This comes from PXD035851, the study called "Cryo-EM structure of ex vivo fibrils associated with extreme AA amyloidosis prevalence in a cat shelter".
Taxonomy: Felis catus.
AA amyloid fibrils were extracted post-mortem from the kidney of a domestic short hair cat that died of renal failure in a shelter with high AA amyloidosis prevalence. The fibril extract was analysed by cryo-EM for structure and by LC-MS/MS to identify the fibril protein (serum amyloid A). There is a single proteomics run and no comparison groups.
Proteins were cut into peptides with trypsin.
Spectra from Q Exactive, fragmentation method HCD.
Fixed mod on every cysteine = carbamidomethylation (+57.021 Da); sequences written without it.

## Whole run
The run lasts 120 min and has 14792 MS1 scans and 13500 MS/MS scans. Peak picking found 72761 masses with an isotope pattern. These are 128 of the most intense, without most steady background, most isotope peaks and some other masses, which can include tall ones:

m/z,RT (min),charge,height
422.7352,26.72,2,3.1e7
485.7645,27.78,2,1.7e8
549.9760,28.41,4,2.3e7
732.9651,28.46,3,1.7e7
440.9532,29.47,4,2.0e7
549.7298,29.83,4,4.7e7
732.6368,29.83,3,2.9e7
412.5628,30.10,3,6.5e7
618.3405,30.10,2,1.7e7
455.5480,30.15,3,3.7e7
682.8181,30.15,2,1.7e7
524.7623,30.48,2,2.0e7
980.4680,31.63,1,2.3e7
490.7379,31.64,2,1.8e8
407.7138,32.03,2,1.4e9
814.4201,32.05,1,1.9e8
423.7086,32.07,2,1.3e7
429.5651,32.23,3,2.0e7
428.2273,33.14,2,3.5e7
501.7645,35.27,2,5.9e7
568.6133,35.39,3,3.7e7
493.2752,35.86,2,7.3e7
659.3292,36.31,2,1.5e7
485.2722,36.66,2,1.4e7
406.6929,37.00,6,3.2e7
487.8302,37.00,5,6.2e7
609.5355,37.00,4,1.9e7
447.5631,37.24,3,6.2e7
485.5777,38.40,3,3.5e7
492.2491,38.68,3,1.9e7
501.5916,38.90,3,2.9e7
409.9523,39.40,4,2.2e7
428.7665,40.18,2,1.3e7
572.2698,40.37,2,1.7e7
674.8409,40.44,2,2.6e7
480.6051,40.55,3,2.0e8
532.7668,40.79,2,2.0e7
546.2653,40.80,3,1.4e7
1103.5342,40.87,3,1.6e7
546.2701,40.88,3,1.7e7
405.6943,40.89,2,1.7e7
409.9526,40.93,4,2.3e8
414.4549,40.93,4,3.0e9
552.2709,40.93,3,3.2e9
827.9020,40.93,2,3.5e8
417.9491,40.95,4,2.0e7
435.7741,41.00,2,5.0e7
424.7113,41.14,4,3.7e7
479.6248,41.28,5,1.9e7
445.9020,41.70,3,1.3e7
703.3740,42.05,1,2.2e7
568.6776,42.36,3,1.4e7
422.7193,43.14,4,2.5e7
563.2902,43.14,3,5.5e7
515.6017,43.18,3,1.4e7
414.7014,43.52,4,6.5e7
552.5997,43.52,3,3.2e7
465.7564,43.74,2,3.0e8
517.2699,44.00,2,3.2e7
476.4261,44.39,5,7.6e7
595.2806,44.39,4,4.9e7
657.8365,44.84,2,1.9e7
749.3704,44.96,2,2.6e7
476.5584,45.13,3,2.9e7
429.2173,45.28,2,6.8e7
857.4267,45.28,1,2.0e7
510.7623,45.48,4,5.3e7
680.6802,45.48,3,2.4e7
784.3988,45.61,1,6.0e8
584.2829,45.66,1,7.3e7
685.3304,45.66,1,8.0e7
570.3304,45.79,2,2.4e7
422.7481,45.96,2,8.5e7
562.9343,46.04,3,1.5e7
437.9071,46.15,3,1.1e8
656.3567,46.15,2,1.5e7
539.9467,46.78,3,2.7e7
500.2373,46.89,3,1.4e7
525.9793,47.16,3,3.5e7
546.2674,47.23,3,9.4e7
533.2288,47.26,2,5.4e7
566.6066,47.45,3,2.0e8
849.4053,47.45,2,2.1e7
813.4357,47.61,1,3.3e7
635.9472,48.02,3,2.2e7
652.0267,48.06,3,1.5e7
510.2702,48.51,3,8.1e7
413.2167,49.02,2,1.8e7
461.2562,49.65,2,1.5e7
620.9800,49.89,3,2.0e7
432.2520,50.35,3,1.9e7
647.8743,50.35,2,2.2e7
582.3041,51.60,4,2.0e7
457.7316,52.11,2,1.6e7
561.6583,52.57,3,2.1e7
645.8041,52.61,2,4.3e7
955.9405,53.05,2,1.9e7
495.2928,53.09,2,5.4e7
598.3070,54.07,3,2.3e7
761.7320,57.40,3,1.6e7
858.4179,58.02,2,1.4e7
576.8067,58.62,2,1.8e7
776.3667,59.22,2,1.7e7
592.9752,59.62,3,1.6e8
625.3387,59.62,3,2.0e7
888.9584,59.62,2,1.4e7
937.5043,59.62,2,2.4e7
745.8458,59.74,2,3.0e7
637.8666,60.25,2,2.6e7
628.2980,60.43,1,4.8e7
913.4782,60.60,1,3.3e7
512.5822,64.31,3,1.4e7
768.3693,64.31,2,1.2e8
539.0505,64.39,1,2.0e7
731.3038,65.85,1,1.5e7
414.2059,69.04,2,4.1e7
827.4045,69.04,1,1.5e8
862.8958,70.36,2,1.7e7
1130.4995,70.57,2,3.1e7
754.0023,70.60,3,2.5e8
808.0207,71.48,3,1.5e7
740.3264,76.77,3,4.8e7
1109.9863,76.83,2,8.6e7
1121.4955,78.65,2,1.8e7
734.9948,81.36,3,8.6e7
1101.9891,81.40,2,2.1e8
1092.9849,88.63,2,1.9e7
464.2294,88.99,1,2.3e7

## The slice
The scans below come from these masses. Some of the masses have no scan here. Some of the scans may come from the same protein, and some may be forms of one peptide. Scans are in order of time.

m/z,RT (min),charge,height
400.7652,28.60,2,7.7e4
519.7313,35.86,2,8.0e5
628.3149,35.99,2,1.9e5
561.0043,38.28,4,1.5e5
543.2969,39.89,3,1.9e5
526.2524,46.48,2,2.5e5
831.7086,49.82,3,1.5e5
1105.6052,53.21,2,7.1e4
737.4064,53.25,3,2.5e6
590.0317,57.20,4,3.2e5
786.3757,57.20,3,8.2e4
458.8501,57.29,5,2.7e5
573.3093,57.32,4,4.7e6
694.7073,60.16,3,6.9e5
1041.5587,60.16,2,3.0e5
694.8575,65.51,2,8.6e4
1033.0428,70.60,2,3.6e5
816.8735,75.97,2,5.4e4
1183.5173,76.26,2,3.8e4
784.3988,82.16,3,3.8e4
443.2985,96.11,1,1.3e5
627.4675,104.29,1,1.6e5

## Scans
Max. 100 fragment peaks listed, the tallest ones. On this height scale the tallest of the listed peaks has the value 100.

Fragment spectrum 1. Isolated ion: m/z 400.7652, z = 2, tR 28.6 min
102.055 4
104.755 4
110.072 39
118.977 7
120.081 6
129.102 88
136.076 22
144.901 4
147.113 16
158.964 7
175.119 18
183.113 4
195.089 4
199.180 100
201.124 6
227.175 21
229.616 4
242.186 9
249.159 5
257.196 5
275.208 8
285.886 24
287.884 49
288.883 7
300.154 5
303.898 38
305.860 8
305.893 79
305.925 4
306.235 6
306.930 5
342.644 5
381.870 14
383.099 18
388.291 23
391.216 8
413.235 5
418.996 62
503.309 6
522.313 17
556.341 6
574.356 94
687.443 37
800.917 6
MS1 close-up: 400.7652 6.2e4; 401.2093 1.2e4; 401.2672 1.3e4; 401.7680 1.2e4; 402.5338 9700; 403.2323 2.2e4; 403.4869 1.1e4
Best match: IIADIKK (firm)
Peak annotations: [(129.102, "y1-H2O"), (147.113, "y1"), (199.180, "a2"), (227.175, "b2"), (257.196, "y2-H2O"), (275.208, "y2"), (300.154, "int. IAD"), (388.291, "y3"), (413.235, "b4"), (556.341, "y5-H2O"), (574.356, "y5"), (687.443, "y6")]

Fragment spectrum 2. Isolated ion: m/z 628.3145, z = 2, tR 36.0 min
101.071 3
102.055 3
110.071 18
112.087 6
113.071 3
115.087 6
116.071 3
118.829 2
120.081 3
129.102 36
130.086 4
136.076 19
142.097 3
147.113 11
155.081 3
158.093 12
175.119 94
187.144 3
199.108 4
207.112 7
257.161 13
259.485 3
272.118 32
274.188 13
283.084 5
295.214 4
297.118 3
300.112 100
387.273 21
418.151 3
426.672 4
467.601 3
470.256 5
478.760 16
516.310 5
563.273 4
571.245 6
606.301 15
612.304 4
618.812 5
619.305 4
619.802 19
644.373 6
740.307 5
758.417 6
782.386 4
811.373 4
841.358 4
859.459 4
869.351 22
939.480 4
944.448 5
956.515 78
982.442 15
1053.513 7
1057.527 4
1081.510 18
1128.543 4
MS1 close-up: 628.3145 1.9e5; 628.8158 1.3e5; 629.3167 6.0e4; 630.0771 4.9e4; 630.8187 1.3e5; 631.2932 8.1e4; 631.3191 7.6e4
Best match: not identified

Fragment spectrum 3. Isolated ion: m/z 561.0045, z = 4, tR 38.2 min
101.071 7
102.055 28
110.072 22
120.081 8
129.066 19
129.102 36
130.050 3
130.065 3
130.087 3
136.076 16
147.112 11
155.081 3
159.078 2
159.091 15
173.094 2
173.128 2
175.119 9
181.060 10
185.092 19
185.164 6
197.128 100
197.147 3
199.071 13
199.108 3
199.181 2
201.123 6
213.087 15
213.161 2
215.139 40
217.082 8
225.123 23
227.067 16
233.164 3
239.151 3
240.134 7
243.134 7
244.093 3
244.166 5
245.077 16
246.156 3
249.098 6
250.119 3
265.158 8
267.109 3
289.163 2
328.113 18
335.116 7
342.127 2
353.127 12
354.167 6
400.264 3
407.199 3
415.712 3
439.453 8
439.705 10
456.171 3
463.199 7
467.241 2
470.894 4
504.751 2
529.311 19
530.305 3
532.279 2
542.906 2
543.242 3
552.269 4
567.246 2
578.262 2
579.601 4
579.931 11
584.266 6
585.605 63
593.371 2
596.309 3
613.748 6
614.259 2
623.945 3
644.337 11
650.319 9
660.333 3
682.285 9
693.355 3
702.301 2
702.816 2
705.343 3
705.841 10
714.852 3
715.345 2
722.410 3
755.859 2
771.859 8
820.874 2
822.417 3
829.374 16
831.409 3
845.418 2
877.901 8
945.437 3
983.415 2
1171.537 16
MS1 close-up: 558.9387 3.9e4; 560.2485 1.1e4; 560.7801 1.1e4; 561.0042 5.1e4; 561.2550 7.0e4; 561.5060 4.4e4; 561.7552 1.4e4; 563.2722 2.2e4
Best match: EIEDPDDQKPEDWDERPK (firm)
Peak annotations: [(101.071, "imm. Q"), (102.055, "a1"), (129.102, "y1-H2O"), (130.087, "y1-NH3"), (147.112, "y1"), (159.091, "imm. W"), (215.139, "a2"), (225.123, "b2-H2O"), (243.134, "b2"), (244.166, "y2"), (265.158, "y4^2"), (328.113, "int. DPD"), (342.127, "int. EDP"), (354.167, "b3-H2O"), (400.264, "y3"), (407.199, "y6-NH3^2"), (415.712, "y6^2"), (456.171, "int. PDDQ"), (529.311, "y4"), (584.266, "int. PDDQK"), (585.605, "y14^3"), (623.945, "y15^3"), (644.337, "y5"), (650.319, "y10^2"), (705.343, "y11-H2O^2"), (705.841, "y11-NH3^2"), (771.859, "y12^2"), (829.374, "y13^2"), (877.901, "y14^2"), (945.437, "y7"), (1171.537, "y9")]

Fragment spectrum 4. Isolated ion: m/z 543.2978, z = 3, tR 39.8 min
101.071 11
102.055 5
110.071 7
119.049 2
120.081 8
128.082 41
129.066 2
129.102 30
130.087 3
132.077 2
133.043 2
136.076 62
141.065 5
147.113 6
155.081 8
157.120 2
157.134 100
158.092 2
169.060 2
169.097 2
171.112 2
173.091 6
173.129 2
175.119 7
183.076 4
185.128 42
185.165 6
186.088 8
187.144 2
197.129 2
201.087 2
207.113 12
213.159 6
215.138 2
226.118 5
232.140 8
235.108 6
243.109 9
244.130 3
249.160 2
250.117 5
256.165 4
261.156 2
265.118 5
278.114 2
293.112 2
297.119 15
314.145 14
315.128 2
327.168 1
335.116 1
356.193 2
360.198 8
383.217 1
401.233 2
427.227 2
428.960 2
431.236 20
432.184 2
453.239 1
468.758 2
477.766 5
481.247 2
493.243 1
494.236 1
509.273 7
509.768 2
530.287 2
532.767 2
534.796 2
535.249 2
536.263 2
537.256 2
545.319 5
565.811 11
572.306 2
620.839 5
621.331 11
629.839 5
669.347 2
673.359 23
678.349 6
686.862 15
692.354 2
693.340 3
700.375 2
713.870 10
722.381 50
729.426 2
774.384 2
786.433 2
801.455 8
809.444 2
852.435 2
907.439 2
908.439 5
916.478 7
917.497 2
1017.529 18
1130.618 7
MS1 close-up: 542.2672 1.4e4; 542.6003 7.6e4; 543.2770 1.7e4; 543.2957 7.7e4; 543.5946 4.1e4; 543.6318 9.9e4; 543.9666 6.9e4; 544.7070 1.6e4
Best match: ALANQLTDKELAQGR (firm)
Peak annotations: [(101.071, "imm. Q"), (102.055, "imm. E"), (157.134, "a2"), (158.092, "y1-NH3"), (175.119, "y1"), (185.128, "b2"), (186.088, "int. AN"), (187.144, "int. LT-CO"), (197.129, "int. LT-H2O"), (215.138, "int. LT"), (232.140, "y2"), (243.109, "int. NQ"), (244.130, "int. DK"), (256.165, "b3"), (314.145, "int. ANQ"), (356.193, "int. NQL"), (360.198, "y3"), (401.233, "y7^2"), (427.227, "int. LANQ"), (431.236, "y4"), (481.247, "b5-NH3"), (509.273, "y9^2"), (565.811, "y10^2"), (620.839, "y11-H2O^2"), (621.331, "y11-NH3^2"), (629.839, "y11^2"), (673.359, "y6"), (678.349, "y12-NH3^2"), (686.862, "y12^2"), (713.870, "y13-NH3^2"), (722.381, "y13^2"), (801.455, "y7"), (916.478, "y8"), (1017.529, "y9"), (1130.618, "y10")]

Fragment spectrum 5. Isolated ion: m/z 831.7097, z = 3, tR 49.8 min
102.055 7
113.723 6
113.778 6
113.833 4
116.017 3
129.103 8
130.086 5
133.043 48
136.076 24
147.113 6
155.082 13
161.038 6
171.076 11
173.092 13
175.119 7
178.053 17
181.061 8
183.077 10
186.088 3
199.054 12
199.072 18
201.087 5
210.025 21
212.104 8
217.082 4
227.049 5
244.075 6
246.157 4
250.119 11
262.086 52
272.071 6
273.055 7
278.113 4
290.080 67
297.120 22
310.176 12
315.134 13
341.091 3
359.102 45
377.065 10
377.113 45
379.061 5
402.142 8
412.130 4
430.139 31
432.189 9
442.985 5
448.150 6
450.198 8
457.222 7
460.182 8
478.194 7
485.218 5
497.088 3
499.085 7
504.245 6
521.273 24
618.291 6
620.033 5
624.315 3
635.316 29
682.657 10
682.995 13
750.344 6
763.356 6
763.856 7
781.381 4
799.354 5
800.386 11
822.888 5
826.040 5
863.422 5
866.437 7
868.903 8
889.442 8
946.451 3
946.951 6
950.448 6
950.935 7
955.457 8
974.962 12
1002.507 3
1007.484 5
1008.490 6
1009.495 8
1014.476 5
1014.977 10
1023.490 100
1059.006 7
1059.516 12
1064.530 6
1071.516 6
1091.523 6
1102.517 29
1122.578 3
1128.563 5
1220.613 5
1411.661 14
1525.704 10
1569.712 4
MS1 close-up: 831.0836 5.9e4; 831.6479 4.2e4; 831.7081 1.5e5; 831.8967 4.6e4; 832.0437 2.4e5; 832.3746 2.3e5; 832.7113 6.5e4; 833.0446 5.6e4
Best match: CESAPGCGLWQRPMIDNPNYK (firm)
Peak annotations: [(102.055, "imm. E"), (129.103, "y1-H2O"), (130.086, "y1-NH3"), (133.043, "a1"), (136.076, "imm. Y"), (147.113, "y1"), (155.082, "int. PG"), (199.072, "int. ES-H2O"), (212.104, "int. NP"), (217.082, "int. ES"), (250.119, "int. NY-CO"), (262.086, "a2"), (272.071, "b2-H2O"), (278.113, "int. NY"), (290.080, "b2"), (310.176, "y2"), (359.102, "b3-H2O"), (377.113, "b3"), (430.139, "b4-H2O"), (448.150, "b4"), (485.218, "int. PGCGL"), (504.245, "y4-NH3"), (521.273, "y4"), (618.291, "y5-NH3"), (624.315, "y10^2"), (635.316, "y5"), (750.344, "y6"), (781.381, "y12^2"), (826.040, "precursor-NH3^3"), (863.422, "y7"), (866.437, "y14^2"), (946.451, "y15^2"), (946.951, "y15^2 isotope"), (974.962, "y16^2"), (1014.476, "y17-H2O^2"), (1014.977, "y17-NH3^2"), (1023.490, "y17^2"), (1059.006, "y18^2"), (1059.516, "y18^2 isotope"), (1091.523, "y9"), (1102.517, "y19^2")]

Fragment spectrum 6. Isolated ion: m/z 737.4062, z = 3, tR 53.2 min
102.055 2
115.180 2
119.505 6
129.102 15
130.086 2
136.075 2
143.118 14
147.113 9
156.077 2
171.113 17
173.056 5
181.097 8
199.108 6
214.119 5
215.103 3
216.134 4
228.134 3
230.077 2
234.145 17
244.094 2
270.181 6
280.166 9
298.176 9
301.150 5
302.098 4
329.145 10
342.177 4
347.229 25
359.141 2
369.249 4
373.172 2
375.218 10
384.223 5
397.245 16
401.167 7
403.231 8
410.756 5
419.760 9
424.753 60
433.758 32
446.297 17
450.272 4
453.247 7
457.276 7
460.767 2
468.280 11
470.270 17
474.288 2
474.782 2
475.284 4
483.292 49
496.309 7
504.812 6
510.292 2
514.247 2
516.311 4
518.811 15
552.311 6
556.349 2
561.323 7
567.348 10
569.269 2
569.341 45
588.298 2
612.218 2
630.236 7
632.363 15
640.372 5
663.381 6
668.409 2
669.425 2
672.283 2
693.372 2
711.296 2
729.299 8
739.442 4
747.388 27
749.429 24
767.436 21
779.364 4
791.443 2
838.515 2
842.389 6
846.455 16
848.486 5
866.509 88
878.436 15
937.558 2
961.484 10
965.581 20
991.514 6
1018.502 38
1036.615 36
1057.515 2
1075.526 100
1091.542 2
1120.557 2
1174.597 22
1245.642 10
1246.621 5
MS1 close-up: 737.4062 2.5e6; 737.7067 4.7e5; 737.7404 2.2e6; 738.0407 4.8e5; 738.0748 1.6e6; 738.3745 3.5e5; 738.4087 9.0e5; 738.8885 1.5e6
Best match: KQNVVPTVVAVGGDVDADVLSK (firm)
Peak annotations: [(129.102, "y1-H2O"), (130.086, "y1-NH3"), (143.118, "int. VA-CO"), (147.113, "y1"), (171.113, "int. VA"), (173.056, "int. GD"), (181.097, "int. PT-H2O"), (199.108, "int. PT"), (214.119, "int. NV"), (215.103, "int. DV"), (216.134, "y2-H2O"), (228.134, "int. AVG"), (230.077, "int. GGD"), (234.145, "y2"), (270.181, "int. VVA"), (280.166, "int. VPT-H2O"), (298.176, "int. VPT"), (302.098, "int. DAD"), (329.145, "int. VGGD"), (342.177, "int. QNV"), (347.229, "y3"), (369.249, "int. VVAV"), (375.218, "b7-H2O^2"), (384.223, "b7^2"), (397.245, "int. VVPT"), (401.167, "int. DVDA"), (424.753, "b8-H2O^2"), (433.758, "b8^2"), (446.297, "y4"), (453.247, "b4-NH3"), (468.280, "int. PTVVA"), (470.270, "b4"), (474.288, "b9-H2O^2"), (474.782, "b9-NH3^2"), (483.292, "b9^2"), (518.811, "b10^2"), (552.311, "b5-NH3"), (561.323, "y5"), (567.348, "int. PTVVAV"), (569.341, "b5"), (632.363, "y6"), (739.442, "a7"), (747.388, "y7"), (749.429, "b7-H2O"), (767.436, "b7"), (838.515, "a8"), (846.455, "y8"), (866.509, "b8"), (961.484, "y9"), (965.581, "b9"), (1018.502, "y10"), (1036.615, "b10"), (1057.515, "y11-H2O"), (1075.526, "y11"), (1174.597, "y12"), (1245.642, "y13")]

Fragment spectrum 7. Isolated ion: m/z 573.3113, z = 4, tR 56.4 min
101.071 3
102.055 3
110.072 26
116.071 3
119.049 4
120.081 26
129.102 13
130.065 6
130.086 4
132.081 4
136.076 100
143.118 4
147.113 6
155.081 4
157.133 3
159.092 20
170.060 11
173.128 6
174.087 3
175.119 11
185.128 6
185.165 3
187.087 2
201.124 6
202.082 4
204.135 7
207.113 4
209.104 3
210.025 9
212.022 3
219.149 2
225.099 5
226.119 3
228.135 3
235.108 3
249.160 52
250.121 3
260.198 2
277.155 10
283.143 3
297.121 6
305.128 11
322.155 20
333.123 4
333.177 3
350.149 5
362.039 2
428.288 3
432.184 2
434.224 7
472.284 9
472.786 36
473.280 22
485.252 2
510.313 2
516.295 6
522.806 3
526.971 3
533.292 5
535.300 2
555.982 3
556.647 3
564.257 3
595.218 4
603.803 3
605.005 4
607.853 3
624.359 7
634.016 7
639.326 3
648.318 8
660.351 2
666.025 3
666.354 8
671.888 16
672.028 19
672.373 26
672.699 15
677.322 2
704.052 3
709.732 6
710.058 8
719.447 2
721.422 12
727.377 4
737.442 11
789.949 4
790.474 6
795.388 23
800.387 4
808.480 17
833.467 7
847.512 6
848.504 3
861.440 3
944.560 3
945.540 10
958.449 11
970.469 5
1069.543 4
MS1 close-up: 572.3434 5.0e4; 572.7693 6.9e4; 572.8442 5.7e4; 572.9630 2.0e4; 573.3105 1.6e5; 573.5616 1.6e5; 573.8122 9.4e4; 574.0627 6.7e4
Best match: YLNSFSHVGAGIVHAINHVVR (firm)
Peak annotations: [(110.072, "imm. H"), (120.081, "imm. F"), (136.076, "imm. Y"), (157.133, "int. AI-CO"), (174.087, "int. NS-CO"), (175.119, "y1"), (185.128, "int. AI"), (202.082, "int. NS"), (207.113, "int. SF-CO"), (209.104, "int. HA"), (225.099, "int. SH"), (228.135, "int. LN"), (235.108, "int. SF"), (249.160, "a2"), (277.155, "b2"), (510.313, "y4"), (522.806, "y9^2"), (526.971, "y15^3"), (555.982, "y16^3"), (605.005, "y17^3"), (607.853, "y11^2"), (624.359, "y5"), (634.016, "y18^3"), (671.888, "y13^2"), (672.028, "y19^3"), (709.732, "y20^3"), (721.422, "y14^2"), (737.442, "y6"), (789.949, "y15^2"), (808.480, "y7"), (833.467, "y16^2"), (945.540, "y8")]

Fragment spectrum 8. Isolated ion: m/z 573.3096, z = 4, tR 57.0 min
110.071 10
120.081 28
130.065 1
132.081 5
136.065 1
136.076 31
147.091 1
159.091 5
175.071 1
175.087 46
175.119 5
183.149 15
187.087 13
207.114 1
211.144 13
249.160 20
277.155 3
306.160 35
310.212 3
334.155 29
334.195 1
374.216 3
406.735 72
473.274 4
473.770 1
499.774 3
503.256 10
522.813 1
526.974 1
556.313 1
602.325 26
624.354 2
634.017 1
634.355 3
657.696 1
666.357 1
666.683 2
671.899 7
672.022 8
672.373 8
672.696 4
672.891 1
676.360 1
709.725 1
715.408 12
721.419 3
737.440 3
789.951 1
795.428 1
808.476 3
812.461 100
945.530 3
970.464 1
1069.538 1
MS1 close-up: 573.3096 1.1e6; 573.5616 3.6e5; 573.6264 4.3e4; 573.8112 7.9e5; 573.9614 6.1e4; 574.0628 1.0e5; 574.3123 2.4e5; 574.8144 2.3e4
Same precursor as scan 7. The peaks in common include scan 7's y9^2, y13^2, y14^2, y15^2, y15^3, y18^3, y19^3 and y20^3.
Best match: YLNSFSHVGAGIVHAINHVVR (firm)
Peak annotations: [(110.071, "imm. H"), (120.081, "imm. F"), (136.076, "imm. Y"), (175.119, "y1"), (249.160, "a2"), (277.155, "b2"), (473.274, "y8^2"), (522.813, "y9^2"), (526.974, "y15^3"), (624.354, "y5"), (634.017, "y18^3"), (671.899, "y13^2"), (672.022, "y19^3"), (709.725, "y20^3"), (721.419, "y14^2"), (737.440, "y6"), (789.951, "y15^2"), (808.476, "y7"), (945.530, "y8")]

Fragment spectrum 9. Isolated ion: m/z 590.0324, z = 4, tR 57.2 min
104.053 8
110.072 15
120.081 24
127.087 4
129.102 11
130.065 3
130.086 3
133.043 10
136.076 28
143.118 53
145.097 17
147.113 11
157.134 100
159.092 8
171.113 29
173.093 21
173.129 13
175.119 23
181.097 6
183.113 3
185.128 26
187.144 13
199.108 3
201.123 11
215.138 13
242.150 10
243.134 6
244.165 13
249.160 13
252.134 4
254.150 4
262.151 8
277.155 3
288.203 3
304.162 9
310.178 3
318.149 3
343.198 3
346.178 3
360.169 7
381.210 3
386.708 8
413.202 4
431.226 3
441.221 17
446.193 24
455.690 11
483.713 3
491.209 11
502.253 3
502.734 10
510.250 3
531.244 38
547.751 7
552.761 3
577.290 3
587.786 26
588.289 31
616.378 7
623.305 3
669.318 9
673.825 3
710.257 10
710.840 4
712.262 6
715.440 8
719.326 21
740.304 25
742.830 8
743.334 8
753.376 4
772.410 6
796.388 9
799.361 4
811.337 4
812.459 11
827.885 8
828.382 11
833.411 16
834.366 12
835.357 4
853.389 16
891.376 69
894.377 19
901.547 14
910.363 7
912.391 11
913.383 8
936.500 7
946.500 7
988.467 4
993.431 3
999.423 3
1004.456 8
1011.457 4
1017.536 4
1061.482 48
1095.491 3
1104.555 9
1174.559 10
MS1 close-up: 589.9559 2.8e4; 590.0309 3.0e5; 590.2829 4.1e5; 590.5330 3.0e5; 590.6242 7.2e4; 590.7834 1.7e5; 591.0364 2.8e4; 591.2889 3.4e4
Best match: ALCN[+0.9840]HDVTVTAIGIGDMFHER (good)
Peak annotations: [(104.053, "imm. M"), (110.072, "imm. H"), (120.081, "imm. F"), (133.043, "imm. C(cam)"), (143.118, "int. IG-CO"), (145.097, "int. TA-CO"), (157.134, "a2"), (171.113, "int. IG"), (173.093, "int. TA"), (173.129, "int. VT-CO"), (175.119, "y1"), (183.113, "int. VT-H2O"), (185.128, "b2"), (201.123, "int. VT"), (242.150, "int. AIG"), (304.162, "y2"), (343.198, "int. TAIG"), (360.169, "y5^2"), (441.221, "y3"), (446.193, "y7^2"), (502.734, "y8^2"), (531.244, "y9^2"), (547.751, "b10-H2O^2"), (587.786, "y10^2"), (588.289, "y4"), (623.305, "y11^2"), (673.825, "y12^2"), (712.262, "b6"), (719.326, "y5"), (753.376, "b15-H2O^2"), (811.337, "b7"), (834.366, "y6"), (891.376, "y7"), (894.377, "b8-H2O"), (912.391, "b8"), (993.431, "b9-H2O"), (1004.456, "y8"), (1011.457, "b9"), (1061.482, "y9"), (1095.491, "b10-NH3"), (1174.559, "y10")]

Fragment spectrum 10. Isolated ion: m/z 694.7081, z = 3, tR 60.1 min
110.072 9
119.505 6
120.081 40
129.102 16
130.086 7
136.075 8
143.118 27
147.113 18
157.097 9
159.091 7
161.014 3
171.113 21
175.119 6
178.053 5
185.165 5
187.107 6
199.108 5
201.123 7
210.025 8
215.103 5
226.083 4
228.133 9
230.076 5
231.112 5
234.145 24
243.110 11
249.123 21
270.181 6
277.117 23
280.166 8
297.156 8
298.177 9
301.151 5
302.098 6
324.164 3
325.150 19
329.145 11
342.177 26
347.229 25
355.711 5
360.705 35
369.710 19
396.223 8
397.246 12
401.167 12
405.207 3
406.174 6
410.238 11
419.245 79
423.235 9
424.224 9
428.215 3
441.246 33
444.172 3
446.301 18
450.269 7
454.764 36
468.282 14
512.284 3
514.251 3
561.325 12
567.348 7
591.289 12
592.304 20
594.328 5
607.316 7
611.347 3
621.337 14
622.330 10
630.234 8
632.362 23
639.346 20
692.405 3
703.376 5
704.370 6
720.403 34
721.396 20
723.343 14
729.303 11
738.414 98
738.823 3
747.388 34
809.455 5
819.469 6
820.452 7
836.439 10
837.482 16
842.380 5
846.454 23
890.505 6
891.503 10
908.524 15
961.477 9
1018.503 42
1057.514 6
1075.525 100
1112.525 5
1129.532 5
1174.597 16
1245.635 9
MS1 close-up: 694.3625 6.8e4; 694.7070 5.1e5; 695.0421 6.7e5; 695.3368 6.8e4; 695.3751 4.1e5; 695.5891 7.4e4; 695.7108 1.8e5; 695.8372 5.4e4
Against scan 6, this peptide measures about 128.09 Da lighter. The peaks in common include scan 6's y6, y7, y8, y9, y10, y11, y12 and y13. Shifted by that mass: scan 6's b4 to 342.177 (b3 here), b5 to 441.246 (b4 here), b7 to 639.346 (b6 here), b8 to 738.414 (b7 here), b9 to 837.482 (b8 here).
Best match: QNVVPTVVAVGGDVDADVLSK (firm)
Peak annotations: [(129.102, "y1-H2O"), (130.086, "y1-NH3"), (143.118, "int. VA-CO"), (147.113, "y1"), (157.097, "int. VG"), (171.113, "int. VA"), (187.107, "int. DV-CO"), (199.108, "int. PT"), (201.123, "int. TV"), (215.103, "int. DV"), (226.083, "b2-NH3"), (228.133, "int. AVG"), (230.076, "int. GGD"), (234.145, "y2"), (243.110, "b2"), (270.181, "int. VVA"), (280.166, "int. VPT-H2O"), (298.177, "int. VPT"), (302.098, "int. DAD"), (324.164, "b3-H2O"), (325.150, "b3-NH3"), (329.145, "int. VGGD"), (342.177, "b3"), (347.229, "y3"), (397.246, "int. VVPT"), (401.167, "int. DVDA"), (410.238, "int. NVVP"), (423.235, "b4-H2O"), (424.224, "b4-NH3"), (441.246, "b4"), (446.301, "y4"), (468.282, "int. PTVVA"), (561.325, "y5"), (567.348, "int. PTVVAV"), (611.347, "a6"), (621.337, "b6-H2O"), (632.362, "y6"), (639.346, "b6"), (720.403, "b7-H2O"), (721.396, "b7-NH3"), (738.414, "b7"), (747.388, "y7"), (819.469, "b8-H2O"), (820.452, "b8-NH3"), (837.482, "b8"), (846.454, "y8"), (890.505, "b9-H2O"), (891.503, "b9-NH3"), (908.524, "b9"), (961.477, "y9"), (1018.503, "y10"), (1057.514, "y11-H2O"), (1075.525, "y11"), (1174.597, "y12"), (1245.635, "y13")]

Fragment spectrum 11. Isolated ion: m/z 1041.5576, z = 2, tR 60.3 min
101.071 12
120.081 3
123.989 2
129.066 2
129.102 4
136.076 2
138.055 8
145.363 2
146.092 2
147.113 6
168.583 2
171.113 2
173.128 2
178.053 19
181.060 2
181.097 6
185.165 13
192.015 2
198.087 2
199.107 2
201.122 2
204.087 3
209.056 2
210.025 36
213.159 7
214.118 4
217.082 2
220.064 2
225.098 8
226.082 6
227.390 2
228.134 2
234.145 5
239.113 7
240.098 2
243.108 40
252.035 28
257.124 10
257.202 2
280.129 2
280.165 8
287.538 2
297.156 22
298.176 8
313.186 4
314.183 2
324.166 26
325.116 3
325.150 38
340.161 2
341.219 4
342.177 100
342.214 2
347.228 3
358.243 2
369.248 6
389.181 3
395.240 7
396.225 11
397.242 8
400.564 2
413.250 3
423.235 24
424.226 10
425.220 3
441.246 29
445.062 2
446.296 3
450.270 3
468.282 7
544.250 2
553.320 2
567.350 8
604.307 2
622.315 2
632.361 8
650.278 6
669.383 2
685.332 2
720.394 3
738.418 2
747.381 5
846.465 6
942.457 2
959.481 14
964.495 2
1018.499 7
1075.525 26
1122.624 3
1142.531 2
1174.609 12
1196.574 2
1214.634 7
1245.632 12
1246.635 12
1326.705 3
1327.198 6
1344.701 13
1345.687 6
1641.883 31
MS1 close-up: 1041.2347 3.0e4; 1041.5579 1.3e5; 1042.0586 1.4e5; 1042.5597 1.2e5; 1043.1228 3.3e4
Same neutral mass as scan 10, in a different charge state and at about the same time. Shared peaks include scan 10's y2, y3, y4, y6, y7, y10, y11 and y13.
Best match: QNVVPTVVAVGGDVDADVLSK (firm)
Peak annotations: [(101.071, "a1"), (129.102, "y1-H2O"), (147.113, "y1"), (171.113, "int. VA"), (173.128, "int. TV-CO"), (181.097, "int. PT-H2O"), (185.165, "int. VL-CO"), (199.107, "int. PT"), (201.122, "int. TV"), (213.159, "int. VL"), (214.118, "int. NV"), (225.098, "b2-H2O"), (226.082, "b2-NH3"), (228.134, "int. AVG"), (234.145, "y2"), (243.108, "b2"), (280.165, "int. VPT-H2O"), (298.176, "int. VPT"), (313.186, "int. NVV"), (314.183, "a3"), (324.166, "b3-H2O"), (325.150, "b3-NH3"), (342.177, "b3"), (347.228, "y3"), (369.248, "int. VVAV"), (397.242, "int. VVPT"), (413.250, "a4"), (423.235, "b4-H2O"), (441.246, "b4"), (446.296, "y4"), (468.282, "int. PTVVA"), (567.350, "int. PTVVAV"), (622.315, "b6-NH3"), (632.361, "y6"), (738.418, "b7"), (747.381, "y7"), (1018.499, "y10"), (1075.525, "y11"), (1245.632, "y13"), (1246.635, "y13 isotope"), (1344.701, "y14"), (1641.883, "y17")]

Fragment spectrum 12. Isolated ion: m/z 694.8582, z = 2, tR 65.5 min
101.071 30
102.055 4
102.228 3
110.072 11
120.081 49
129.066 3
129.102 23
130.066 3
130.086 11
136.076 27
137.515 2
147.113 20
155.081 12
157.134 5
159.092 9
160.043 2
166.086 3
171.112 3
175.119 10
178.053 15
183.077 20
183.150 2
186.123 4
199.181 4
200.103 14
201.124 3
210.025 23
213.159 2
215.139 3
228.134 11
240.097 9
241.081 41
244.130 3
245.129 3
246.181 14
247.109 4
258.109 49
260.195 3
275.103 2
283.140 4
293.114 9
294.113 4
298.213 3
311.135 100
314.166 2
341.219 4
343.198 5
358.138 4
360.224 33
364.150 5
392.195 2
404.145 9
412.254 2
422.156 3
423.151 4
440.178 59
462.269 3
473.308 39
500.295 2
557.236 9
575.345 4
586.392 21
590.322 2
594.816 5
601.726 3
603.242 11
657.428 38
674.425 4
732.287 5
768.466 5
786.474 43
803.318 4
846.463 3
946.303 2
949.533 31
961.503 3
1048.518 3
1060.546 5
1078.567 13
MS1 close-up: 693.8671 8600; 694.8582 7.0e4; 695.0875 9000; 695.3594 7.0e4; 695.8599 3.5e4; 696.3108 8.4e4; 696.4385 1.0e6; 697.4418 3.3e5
Best match: [-17.0265]-QAQEYEALLNVK (firm)
Peak annotations: [(101.071, "imm. Q"), (102.055, "imm. E"), (129.102, "y1-H2O"), (130.086, "y1-NH3"), (136.076, "imm. Y"), (147.113, "y1"), (155.081, "a2"), (183.077, "b2"), (200.103, "int. AQ"), (228.134, "int. LN"), (240.097, "int. QE-H2O"), (246.181, "y2"), (258.109, "int. QE"), (275.103, "int. EY-H2O"), (283.140, "a3"), (293.114, "int. EY"), (298.213, "int. ALL"), (311.135, "b3"), (341.219, "int. LLN"), (343.198, "y3-NH3"), (360.224, "y3"), (364.150, "int. YEA"), (404.145, "int. EYE-H2O"), (412.254, "int. ALLN"), (422.156, "int. EYE"), (423.151, "b4-NH3"), (440.178, "b4"), (473.308, "y4"), (586.392, "y5"), (594.816, "y10-H2O^2"), (603.242, "b5"), (657.428, "y6"), (732.287, "b6"), (768.466, "y7-H2O"), (786.474, "y7"), (803.318, "b7"), (949.533, "y8")]

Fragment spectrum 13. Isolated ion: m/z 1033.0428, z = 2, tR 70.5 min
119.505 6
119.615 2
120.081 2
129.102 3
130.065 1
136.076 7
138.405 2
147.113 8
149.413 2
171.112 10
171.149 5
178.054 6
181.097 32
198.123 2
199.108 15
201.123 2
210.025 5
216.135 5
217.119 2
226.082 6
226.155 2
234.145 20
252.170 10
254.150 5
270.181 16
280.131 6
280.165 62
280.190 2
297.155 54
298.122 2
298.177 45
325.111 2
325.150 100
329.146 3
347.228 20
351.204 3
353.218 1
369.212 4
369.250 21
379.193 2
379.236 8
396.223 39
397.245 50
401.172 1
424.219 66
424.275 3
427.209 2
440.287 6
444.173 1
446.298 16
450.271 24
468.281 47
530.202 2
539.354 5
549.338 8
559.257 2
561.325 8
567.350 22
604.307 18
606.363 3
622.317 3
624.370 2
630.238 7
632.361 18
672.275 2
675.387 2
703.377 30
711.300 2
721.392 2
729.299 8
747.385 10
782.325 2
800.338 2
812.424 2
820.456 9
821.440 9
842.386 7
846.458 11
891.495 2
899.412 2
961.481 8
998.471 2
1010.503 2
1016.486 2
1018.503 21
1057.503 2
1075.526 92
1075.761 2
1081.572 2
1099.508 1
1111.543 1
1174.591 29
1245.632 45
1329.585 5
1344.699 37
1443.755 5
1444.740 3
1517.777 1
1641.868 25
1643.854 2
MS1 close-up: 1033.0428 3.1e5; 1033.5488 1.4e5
Against scan 11, this peptide measures about 17.03 Da lighter. The peaks in common include that scan's y4, y6, y7, y10, y11, y13, y14 and y17. Shifted by that mass: scan 11's b2 to 226.082, b3 to 325.150, b4 to 424.219, b7 to 721.392.
Best match: [-17.0265]-QNVVPTVVAVGGDVDADVLSK (firm)
Peak annotations: [(129.102, "y1-H2O"), (147.113, "y1"), (171.112, "int. VA"), (181.097, "int. PT-H2O"), (199.108, "int. PT"), (201.123, "int. TV"), (216.135, "y2-H2O"), (217.119, "y2-NH3"), (226.082, "b2"), (234.145, "y2"), (270.181, "int. VVA"), (280.165, "int. VPT-H2O"), (297.155, "a3"), (298.177, "int. VPT"), (325.150, "b3"), (329.146, "int. VGGD"), (347.228, "y3"), (369.250, "int. VVAV"), (396.223, "a4"), (397.245, "int. VVPT"), (424.219, "b4"), (446.298, "y4"), (468.281, "int. PTVVA"), (561.325, "y5"), (567.350, "int. PTVVAV"), (604.307, "b6-H2O"), (622.317, "b6"), (632.361, "y6"), (703.377, "b7-H2O"), (721.392, "b7"), (747.385, "y7"), (820.456, "b8"), (821.440, "y17^2"), (846.458, "y8"), (891.495, "b9"), (961.481, "y9"), (1018.503, "y10"), (1075.526, "y11"), (1174.591, "y12"), (1245.632, "y13"), (1344.699, "y14"), (1443.755, "y15"), (1641.868, "y17")]

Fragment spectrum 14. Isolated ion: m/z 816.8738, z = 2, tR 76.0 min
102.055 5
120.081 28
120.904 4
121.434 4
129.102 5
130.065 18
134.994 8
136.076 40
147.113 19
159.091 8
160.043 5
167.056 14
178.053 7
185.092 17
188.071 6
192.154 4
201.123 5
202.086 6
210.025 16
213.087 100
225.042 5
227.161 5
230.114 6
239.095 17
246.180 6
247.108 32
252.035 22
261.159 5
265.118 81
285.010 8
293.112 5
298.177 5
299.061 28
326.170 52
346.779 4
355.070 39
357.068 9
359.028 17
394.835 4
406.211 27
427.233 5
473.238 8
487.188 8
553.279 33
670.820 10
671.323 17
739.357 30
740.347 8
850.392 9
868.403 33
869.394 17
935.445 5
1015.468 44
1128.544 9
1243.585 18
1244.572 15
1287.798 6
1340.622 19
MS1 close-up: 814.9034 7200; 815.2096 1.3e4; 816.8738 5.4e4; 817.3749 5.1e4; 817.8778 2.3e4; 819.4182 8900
Best match: EYPDLFEWFCVK (firm)
Peak annotations: [(102.055, "a1"), (120.081, "imm. F"), (129.102, "y1-H2O"), (136.076, "imm. Y"), (147.113, "y1"), (159.091, "imm. W"), (185.092, "int. PD-CO"), (213.087, "int. PD"), (246.180, "y2"), (261.159, "int. LF"), (265.118, "a2"), (293.112, "b2"), (326.170, "int. PDL"), (406.211, "y3"), (473.238, "int. PDLF"), (553.279, "y4"), (670.820, "y10^2"), (739.357, "y5"), (850.392, "y6-H2O"), (868.403, "y6"), (1015.468, "y7"), (1128.544, "y8"), (1243.585, "y9"), (1340.622, "y10")]

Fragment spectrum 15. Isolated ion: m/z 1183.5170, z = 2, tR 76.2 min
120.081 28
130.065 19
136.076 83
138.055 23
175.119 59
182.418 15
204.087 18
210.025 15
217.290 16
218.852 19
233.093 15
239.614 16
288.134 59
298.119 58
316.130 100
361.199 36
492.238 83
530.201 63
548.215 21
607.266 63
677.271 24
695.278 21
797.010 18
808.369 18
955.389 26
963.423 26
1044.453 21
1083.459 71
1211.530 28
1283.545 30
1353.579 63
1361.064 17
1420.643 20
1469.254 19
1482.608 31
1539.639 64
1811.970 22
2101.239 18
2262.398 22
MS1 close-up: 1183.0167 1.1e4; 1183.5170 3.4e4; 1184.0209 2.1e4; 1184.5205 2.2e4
Best match: unknown

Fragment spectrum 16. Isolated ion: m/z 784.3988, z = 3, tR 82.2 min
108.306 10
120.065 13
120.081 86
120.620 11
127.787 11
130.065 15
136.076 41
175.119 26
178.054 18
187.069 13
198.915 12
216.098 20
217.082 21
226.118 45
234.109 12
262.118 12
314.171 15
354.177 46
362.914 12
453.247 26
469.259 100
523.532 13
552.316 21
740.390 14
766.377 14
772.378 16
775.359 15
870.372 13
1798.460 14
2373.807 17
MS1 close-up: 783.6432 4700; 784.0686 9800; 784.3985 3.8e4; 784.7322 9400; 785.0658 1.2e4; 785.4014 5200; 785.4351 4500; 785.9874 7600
Best match: unidentified

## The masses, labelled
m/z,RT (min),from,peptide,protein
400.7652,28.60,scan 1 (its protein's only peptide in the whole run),IIADIKK,UBE2M (rests on one peptide)
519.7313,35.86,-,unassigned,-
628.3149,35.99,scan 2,unassigned,-
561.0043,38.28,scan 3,EIEDPDDQKPEDWDERPK,CANX
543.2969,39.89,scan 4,ALANQLTDKELAQGR,ME2
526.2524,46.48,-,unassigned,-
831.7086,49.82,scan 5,CESAPGCGLWQRPMIDNPNYK,CANX
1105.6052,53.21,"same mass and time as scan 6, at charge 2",KQNVVPTVVAVGGDVDADVLSK,COL6A2
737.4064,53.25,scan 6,KQNVVPTVVAVGGDVDADVLSK,COL6A2
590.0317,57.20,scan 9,ALCN[+0.9840]HDVTVTAIGIGDMFHER,COL6A2
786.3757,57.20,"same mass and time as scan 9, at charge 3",ALCN[+0.9840]HDVTVTAIGIGDMFHER,COL6A2
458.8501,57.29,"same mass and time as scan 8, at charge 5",YLNSFSHVGAGIVHAINHVVR,COL6A2
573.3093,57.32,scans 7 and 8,YLNSFSHVGAGIVHAINHVVR,COL6A2
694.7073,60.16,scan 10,QNVVPTVVAVGGDVDADVLSK,COL6A2
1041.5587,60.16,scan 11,QNVVPTVVAVGGDVDADVLSK,COL6A2
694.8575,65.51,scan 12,[-17.0265]-QAQEYEALLNVK,KRT18
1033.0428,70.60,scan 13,[-17.0265]-QNVVPTVVAVGGDVDADVLSK,COL6A2
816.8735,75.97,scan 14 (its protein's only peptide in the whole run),EYPDLFEWFCVK,CRELD2 (rests on one peptide)
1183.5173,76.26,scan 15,unassigned,-
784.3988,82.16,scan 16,unassigned,-
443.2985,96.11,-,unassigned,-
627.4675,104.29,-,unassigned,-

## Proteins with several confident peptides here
- Scans 3 and 5: 2 peptides of Calnexin (CANX, A0ABI7ZKC6). These scans cover residues 276-293 and 361-381 of its 553 residues.
- Scans 6, 7, 8, 9, 10, 11 and 13: 4 peptides of VWFA domain-containing protein (COL6A2, A0ABI8AFK9). These scans cover residues 750-770, 901-921 and 957-978 of its 1010 residues.